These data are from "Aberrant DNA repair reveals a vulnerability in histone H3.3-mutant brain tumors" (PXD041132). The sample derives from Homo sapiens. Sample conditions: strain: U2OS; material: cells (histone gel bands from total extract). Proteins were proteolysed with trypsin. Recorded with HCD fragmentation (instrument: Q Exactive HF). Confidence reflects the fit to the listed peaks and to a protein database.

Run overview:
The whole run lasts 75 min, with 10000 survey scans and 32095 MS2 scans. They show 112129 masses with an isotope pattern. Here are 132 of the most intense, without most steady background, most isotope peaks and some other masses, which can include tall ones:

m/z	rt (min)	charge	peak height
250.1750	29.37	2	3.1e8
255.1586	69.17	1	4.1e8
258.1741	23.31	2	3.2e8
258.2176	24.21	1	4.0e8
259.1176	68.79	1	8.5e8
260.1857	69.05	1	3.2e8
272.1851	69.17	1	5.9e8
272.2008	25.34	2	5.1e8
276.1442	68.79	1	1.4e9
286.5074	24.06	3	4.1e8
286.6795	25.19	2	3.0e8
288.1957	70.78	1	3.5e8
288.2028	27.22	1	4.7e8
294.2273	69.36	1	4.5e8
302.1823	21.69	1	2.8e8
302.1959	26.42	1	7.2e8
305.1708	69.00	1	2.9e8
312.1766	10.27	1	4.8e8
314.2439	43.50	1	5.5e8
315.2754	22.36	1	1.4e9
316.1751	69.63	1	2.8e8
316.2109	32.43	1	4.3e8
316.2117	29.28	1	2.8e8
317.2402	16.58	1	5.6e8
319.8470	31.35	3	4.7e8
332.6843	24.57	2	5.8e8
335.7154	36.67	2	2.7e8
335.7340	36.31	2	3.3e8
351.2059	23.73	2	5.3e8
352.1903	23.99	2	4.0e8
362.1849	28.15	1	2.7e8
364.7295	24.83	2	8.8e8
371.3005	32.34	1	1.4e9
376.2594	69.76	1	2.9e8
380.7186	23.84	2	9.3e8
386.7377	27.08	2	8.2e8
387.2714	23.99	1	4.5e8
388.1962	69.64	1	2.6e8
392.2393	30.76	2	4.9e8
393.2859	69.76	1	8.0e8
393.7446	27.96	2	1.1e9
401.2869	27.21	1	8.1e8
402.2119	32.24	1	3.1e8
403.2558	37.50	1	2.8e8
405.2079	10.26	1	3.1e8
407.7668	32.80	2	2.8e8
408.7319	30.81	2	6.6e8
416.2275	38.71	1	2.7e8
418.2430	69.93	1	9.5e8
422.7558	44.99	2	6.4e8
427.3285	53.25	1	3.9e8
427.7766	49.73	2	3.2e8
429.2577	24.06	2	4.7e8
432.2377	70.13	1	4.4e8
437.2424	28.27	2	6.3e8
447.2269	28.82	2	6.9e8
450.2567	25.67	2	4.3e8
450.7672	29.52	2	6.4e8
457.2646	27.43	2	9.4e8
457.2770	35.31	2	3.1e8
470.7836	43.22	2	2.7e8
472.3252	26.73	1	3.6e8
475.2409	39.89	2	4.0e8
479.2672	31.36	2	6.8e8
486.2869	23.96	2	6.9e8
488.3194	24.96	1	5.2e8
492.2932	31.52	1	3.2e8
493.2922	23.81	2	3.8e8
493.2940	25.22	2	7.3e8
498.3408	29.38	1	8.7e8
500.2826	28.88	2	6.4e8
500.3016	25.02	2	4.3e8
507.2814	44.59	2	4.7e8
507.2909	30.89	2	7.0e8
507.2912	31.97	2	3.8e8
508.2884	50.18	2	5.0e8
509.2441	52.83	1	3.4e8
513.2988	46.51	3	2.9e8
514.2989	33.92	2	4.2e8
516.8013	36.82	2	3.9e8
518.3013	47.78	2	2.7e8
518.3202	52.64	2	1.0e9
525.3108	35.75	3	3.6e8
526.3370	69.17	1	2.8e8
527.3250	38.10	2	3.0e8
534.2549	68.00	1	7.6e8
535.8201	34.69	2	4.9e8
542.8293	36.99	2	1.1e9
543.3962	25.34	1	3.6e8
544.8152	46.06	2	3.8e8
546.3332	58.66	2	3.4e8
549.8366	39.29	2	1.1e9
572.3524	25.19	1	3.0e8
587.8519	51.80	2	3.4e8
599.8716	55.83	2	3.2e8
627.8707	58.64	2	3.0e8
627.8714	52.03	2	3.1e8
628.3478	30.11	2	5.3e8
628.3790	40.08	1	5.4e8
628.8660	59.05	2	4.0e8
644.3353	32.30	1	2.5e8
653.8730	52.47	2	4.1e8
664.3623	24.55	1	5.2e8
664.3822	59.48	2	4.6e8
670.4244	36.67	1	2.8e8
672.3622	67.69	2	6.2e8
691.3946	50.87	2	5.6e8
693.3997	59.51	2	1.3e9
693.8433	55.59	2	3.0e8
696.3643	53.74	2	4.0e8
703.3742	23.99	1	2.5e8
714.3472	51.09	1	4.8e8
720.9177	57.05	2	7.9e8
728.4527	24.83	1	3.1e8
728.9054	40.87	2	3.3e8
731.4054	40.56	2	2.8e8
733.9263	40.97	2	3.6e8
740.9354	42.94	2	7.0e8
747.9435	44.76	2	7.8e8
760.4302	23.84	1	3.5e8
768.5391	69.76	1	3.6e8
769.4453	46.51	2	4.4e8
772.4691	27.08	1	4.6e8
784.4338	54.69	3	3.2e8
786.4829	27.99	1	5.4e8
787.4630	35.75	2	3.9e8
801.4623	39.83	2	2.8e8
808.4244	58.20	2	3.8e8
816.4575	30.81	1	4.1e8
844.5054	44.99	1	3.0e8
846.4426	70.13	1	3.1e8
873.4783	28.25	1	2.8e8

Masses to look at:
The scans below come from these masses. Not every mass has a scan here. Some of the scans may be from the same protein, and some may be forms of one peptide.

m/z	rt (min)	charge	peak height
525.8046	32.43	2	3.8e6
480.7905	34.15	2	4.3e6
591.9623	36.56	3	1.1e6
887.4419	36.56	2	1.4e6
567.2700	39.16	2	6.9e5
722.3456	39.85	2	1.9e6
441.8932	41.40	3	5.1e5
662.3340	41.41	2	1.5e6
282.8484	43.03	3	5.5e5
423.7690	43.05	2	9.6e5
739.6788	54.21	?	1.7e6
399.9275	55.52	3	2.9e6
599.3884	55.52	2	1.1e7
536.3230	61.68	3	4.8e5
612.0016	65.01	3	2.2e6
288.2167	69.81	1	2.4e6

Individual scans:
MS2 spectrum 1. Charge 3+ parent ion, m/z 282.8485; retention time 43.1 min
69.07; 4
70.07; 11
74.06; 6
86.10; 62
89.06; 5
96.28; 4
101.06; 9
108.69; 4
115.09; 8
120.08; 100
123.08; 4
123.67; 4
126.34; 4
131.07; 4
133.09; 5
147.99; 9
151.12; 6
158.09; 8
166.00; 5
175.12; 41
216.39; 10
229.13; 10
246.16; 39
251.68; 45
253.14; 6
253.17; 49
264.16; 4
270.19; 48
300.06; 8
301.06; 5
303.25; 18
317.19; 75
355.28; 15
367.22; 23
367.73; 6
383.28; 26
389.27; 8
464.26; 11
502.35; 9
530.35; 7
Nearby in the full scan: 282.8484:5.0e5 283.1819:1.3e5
Assignments:
175.12,y1 +R
246.16,y2 +A
317.19,y3 +A
464.26,y4 +F
367.22,y6 2+ +RI
270.19,b2 +LR
383.28,b3 +I
530.35,b4 +F
158.09,y1-NH3
229.13,y2-NH3
253.17,b2-NH3
355.28,a3
502.35,a4
86.10,imm L/I
120.08,imm F
Top hit: LRIFAAR, probability 0.99
Protein: DNA dC->dU-editing enzyme APOBEC-3B (APOBEC3B, Q9UH17) (or a close relative)

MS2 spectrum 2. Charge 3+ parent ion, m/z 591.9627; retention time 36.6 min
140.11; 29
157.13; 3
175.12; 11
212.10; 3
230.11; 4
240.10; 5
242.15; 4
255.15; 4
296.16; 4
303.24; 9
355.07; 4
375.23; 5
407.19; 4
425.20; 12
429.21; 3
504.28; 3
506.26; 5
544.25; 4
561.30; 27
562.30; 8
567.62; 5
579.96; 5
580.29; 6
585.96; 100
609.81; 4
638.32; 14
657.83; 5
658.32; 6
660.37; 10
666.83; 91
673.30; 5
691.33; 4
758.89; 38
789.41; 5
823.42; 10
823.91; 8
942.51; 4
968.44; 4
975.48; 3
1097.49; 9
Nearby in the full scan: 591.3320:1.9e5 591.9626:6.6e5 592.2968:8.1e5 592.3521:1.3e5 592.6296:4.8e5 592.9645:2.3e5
Assignments:
175.12,y1 +R
375.23,y3 +LS
504.28,y4 +E
561.30,y5 +G
660.37,y6 +V
789.41,y7 +E
975.48,y9 +GE
609.81,y11 2+ +SR
638.32,y12 2+ +G
666.83,y13 2+ +G
758.89,y14 2+ +K(+56.03)
506.26,y14 3+
823.42,y15 2+ +E
657.83,y13-H2O 2+
658.32,y13-NH3 2+
240.10,b2-H2O
425.20,b3-NH3
968.44,b9-NH3
1097.49,b10-NH3
691.33,b13-H2O 2+
230.11,a2
585.96,precursor-H2O 3+
242.15,K(+56.03)G internal
Top hit: QEK(+56.03)GGSRGEEVGELSR, probability 0.90
Protein: 2',3'-cyclic-nucleotide 3'-phosphodiesterase (CNP, P09543)

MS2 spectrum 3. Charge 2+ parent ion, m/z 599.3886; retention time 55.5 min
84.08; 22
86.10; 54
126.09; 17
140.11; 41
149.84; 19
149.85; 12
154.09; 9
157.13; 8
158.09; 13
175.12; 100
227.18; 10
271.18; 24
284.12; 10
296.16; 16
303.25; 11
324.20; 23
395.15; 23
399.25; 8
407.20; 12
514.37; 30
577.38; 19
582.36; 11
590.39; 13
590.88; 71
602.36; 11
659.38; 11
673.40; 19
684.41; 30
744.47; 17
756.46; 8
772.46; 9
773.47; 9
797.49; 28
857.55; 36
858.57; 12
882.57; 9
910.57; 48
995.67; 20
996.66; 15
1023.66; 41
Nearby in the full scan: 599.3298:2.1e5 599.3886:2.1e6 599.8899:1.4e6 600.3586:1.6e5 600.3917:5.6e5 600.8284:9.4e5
Assignments:
175.12,y1 +R
514.37,y4 +LLL
744.47,y6 +TE
857.55,y7 +L
684.41,b5
797.49,b6 +L
399.25,b6 2+
910.57,b7 +L
1023.66,b8 +L
158.09,y1-NH3
271.18,y2-NH3
324.20,b2-NH3
157.13,a1
995.67,a8
590.39,precursor-H2O 2+
590.88,precursor-NH3 2+
227.18,LL internal
86.10,imm L/I
Top hit: K(+56.03)RLTELLLR, probability 0.90
Protein: NADPH:adrenodoxin oxidoreductase, mitochondrial (FDXR, P22570)

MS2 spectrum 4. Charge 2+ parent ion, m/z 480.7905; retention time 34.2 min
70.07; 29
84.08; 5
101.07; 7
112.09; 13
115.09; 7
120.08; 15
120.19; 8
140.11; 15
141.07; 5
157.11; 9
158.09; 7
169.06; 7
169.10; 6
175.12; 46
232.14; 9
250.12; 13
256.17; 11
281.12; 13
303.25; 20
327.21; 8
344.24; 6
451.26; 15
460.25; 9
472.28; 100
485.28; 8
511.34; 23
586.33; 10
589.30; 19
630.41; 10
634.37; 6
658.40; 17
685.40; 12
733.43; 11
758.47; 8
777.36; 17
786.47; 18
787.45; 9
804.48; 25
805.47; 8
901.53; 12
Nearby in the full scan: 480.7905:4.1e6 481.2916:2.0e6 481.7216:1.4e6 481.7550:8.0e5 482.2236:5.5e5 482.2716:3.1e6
Assignments:
175.12,y1 +R
634.37,y4 +K(+56.03)FQ
733.43,y5 +V
804.48,y6 +A
327.21,b3 +RAV
511.34,b4 +K(+56.03)
256.17,b4 2+
658.40,b5 +F
786.47,b6 +Q
157.11,y1-H2O
158.09,y1-NH3
787.45,y6-NH3
630.41,a5
758.47,a6
472.28,precursor-NH3 2+
460.25,K(+56.03)FQ internal
101.07,imm Q
112.09,imm R-NH3
120.08,imm F
Top hit: RAVK(+56.03)FQR, probability 0.90
Protein: Large ribosomal subunit protein eL24 (RPL24, P83731)

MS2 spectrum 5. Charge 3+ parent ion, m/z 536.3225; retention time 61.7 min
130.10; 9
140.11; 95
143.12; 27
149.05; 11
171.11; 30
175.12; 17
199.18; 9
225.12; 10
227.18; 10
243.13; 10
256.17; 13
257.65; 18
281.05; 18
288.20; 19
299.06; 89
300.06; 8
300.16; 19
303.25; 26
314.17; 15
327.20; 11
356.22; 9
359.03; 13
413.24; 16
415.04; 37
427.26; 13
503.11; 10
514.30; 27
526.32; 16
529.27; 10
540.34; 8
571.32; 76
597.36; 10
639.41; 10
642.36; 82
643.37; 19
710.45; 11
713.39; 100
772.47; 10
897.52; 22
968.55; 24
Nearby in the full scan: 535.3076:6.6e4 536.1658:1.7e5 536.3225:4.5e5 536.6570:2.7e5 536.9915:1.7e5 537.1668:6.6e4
Assignments:
175.12,y1 +R
288.20,y2 +L
514.30,y4 +PE
257.65,y4 2+
571.32,y5 +G
642.36,y6 +A
713.39,y7 +A
897.52,y8 +K(+56.03)
968.55,y9 +A
171.11,b2 +VA
300.16,b3 +E
413.24,b4 +L
526.32,b5 +L
639.41,b6 +L
710.45,b7 +A
143.12,a2
199.18,LL-CO internal
225.12,EL-H2O internal
227.18,LL internal
243.13,EL internal
256.17,AK(+56.03) internal
314.17,AEL internal
327.20,AK(+56.03)A internal
356.22,ELL internal
427.26,AELL internal
Top hit: VAELLLAK(+56.03)AAGPELR, probability 0.90
Protein: Queuosine 5'-phosphate N-glycosylase/hydrolase (QNG1, Q5T6V5)

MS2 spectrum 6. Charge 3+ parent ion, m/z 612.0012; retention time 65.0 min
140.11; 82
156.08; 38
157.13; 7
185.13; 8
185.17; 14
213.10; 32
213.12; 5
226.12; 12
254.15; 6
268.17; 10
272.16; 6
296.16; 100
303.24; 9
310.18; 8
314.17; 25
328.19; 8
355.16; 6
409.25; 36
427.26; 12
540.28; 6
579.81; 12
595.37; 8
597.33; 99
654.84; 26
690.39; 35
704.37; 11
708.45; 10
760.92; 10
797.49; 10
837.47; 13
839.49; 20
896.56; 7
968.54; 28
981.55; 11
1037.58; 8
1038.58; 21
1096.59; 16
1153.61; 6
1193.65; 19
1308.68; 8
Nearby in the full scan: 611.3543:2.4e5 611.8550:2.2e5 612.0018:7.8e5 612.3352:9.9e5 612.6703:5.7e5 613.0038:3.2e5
Assignments:
156.08,y1 +H
213.10,y2 +G
595.37,y5 +RLL
708.45,y6 +L
839.49,y7 +M
968.54,y8 +E
1096.59,y9 +Q
1193.65,y10 +P
597.33,y10 2+
1308.68,y11 +D
654.84,y11 2+
704.37,y12 2+ +V
760.92,y13 2+ +L
314.17,b2 +EK(+56.03)
427.26,b3 +L
540.28,y9-NH3 2+
296.16,b2-H2O
409.25,b3-H2O
226.12,PQ internal
328.19,LVD internal
355.16,PQE internal
Top hit: EK(+56.03)LVDPQEMLRLLGH, probability 0.90
Protein: NADPH:adrenodoxin oxidoreductase, mitochondrial (FDXR, P22570)

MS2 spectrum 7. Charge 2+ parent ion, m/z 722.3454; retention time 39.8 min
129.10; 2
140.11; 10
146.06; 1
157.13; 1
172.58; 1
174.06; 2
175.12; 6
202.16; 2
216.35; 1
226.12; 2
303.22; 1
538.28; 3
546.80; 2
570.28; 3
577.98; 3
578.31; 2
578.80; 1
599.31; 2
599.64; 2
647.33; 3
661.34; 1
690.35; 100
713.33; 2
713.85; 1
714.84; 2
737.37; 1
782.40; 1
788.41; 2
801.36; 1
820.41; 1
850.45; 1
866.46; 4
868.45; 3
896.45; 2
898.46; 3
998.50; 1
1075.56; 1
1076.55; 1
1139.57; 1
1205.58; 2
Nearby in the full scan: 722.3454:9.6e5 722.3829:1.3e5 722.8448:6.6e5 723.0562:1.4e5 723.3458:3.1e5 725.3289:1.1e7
Assignments:
175.12,y1 +R
578.80,y9 2+
174.06,b1 +(+42.01)-M
782.40,b6
896.45,b7 +N
801.36,y6-NH3
1139.57,y9-NH3
546.80,y9-CH4SO 2+
570.28,y9-NH3 2+
1205.58,b10-CH4SO
146.06,a1
868.45,a7
690.35,precursor-CH4SO 2+
Top hit: (+42.01)-MNPQIRNPM(+15.99)ER, probability 0.90
Protein: DNA dC->dU-editing enzyme APOBEC-3B (APOBEC3B, Q9UH17) (or a close relative)

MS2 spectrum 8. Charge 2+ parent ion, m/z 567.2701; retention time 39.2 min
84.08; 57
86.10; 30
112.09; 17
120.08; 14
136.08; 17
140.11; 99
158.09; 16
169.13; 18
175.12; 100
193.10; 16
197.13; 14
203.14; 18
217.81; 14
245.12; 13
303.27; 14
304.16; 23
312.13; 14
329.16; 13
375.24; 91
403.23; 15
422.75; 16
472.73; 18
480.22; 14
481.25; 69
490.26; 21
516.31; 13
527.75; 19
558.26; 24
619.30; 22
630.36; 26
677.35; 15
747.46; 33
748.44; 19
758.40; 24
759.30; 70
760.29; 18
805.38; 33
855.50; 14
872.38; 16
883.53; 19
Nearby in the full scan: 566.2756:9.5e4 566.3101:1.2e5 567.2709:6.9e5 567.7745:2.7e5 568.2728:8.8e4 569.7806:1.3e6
Assignments:
175.12,y1 +R
375.24,y3 +LS
490.26,y4 +D
619.30,y5 +E
805.38,y6 +W
481.25,y7 2+ +R
329.16,b3 +GDR
759.30,b6 +WED
872.38,b7 +L
480.22,b8 2+ +S
158.09,y1-NH3
245.12,y2-NH3
472.73,y7-NH3 2+
312.13,b3-NH3
558.26,precursor-H2O 2+
86.10,imm L/I
112.09,imm R-NH3
Top hit: GDRWEDLSR, probability 0.99
Protein: Translation initiation factor eIF2B subunit gamma (EIF2B3, Q9NR50)

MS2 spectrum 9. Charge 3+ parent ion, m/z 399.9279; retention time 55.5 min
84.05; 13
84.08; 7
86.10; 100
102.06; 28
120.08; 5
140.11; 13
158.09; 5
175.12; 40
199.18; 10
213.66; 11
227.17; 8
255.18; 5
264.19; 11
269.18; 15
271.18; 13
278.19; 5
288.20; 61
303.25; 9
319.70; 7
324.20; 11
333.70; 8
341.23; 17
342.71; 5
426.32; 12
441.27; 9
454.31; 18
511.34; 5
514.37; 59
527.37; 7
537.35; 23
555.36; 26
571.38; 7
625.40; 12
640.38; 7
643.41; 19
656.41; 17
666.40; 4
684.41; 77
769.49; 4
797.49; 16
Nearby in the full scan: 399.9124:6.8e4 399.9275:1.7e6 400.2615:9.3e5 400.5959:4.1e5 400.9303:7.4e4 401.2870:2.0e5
The same neutral mass as scan 3, in a different charge state and at about the same time. Shared peaks include scan 3's b5, b6, y1 and y4.
Assignments:
175.12,y1 +R
288.20,y2 +L
514.37,y4 +LL
643.41,y5 +E
341.23,b2 +K(+56.03)R
454.31,b3 +L
555.36,b4 +T
278.19,b4 2+
684.41,b5 +E
342.71,b5 2+
797.49,b6 +L
158.09,y1-NH3
271.18,y2-NH3
625.40,y5-H2O
324.20,b2-NH3
537.35,b4-H2O
269.18,b4-H2O 2+
666.40,b5-H2O
333.70,b5-H2O 2+
426.32,a3
527.37,a4
656.41,a5
769.49,a6
199.18,LL-CO internal
227.17,LL internal
84.05,imm E-H2O
86.10,imm L/I
102.06,imm E
Top hit: K(+56.03)RLTELLLR, probability 0.60 / (+56.03)-KRLTELLLR, probability 0.30
Protein: NADPH:adrenodoxin oxidoreductase, mitochondrial (FDXR, P22570)

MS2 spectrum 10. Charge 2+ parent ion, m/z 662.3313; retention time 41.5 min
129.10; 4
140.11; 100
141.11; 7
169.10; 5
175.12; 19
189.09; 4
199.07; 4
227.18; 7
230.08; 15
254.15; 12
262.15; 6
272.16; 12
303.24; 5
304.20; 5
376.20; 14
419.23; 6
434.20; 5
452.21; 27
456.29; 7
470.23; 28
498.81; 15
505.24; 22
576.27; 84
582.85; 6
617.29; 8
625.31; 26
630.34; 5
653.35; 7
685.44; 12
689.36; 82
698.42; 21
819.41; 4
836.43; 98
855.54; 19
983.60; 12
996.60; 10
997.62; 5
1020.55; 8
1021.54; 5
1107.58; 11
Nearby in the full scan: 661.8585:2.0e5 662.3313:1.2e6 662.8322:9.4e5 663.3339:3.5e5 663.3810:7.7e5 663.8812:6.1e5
Assignments:
175.12,y1 +R
262.15,y2 +S
376.20,y3 +N
505.24,y4 +E
576.27,y5 +A
689.36,y6 +I
836.43,y7 +F
1020.55,y8 +K(+56.03)
1107.58,y9 +S
199.07,b2-H2O
470.23,b4-H2O
617.29,b5-H2O
189.09,a2
254.15,SK(+56.03)-H2O internal
272.16,SK(+56.03) internal
419.23,SK(+56.03)F internal
Top hit: ESSK(+56.03)FIAENSR, probability 0.90
Protein: Queuosine 5'-phosphate N-glycosylase/hydrolase (QNG1, Q5T6V5)

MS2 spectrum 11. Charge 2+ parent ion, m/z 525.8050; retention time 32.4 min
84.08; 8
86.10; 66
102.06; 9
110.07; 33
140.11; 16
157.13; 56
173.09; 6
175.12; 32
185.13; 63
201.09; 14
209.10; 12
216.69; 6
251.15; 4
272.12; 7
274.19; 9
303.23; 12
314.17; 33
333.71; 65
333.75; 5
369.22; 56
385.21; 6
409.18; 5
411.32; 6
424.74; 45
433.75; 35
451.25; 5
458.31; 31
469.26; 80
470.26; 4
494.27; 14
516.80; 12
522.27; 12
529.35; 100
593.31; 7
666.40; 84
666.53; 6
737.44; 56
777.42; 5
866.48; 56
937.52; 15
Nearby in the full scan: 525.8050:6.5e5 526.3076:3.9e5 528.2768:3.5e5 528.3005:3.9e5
Assignments:
175.12,y1 +R
274.19,y2 +V
458.31,y3 +K(+56.03)
529.35,y4 +A
666.40,y5 +H
333.71,y5 2+
737.44,y6 +A
369.22,y6 2+
866.48,y7 +E
433.75,y7 2+
937.52,y8 +A
469.26,y8 2+
185.13,b2 +LA
314.17,b3 +E
385.21,b4 +A
522.27,b5 +H
593.31,b6 +A
777.42,b7 +K(+56.03)
424.74,y7-H2O 2+
157.13,a2
494.27,a5
516.80,precursor-H2O 2+
173.09,AE-CO internal
201.09,AE internal
209.10,AH internal
272.12,AEA internal
409.18,AEAH internal
86.10,imm L/I
102.06,imm E
110.07,imm H
Top hit: LAEAHAK(+56.03)VR, probability 0.90
Protein: DNA replication licensing factor MCM4 (MCM4, P33991)

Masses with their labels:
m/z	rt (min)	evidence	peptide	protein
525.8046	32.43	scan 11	LAEAHAK(+56.03)VR	MCM4
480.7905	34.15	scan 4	RAVK(+56.03)FQR	RPL24
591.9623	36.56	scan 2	QEK(+56.03)GGSRGEEVGELSR	CNP
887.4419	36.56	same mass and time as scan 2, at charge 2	QEK(+56.03)GGSRGEEVGELSR	CNP
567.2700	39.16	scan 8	GDRWEDLSR	EIF2B3
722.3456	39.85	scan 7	(+42.01)-MNPQIRNPM(+15.99)ER	APOBEC3B (or a close relative)
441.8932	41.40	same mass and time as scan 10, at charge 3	ESSK(+56.03)FIAENSR	QNG1
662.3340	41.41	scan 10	ESSK(+56.03)FIAENSR	QNG1
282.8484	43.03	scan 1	LRIFAAR	APOBEC3B (or a close relative)
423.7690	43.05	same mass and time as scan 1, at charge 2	LRIFAAR	APOBEC3B (or a close relative)
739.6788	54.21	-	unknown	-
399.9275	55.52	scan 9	K(+56.03)RLTELLLR (site uncertain)	FDXR
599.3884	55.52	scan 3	K(+56.03)RLTELLLR	FDXR
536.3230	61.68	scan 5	VAELLLAK(+56.03)AAGPELR	QNG1
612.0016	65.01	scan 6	EK(+56.03)LVDPQEMLRLLGH	FDXR
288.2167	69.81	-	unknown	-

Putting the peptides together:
- Scans 1 and 7: 2 peptides of DNA dC->dU-editing enzyme APOBEC-3B (APOBEC3B, Q9UH17). These scans cover residues 1-11 and 305-311 of its 382 residues. Each could also come from a close relative.
- Scans 3, 6 and 9: 2 peptides of NADPH:adrenodoxin oxidoreductase, mitochondrial (FDXR, P22570). These scans cover residues 274-282 and 477-491 of its 491 residues.
- Scans 5 and 10: 2 peptides of Queuosine 5'-phosphate N-glycosylase/hydrolase (QNG1, Q5T6V5). These scans cover residues 9-19 and 31-45 of its 341 residues.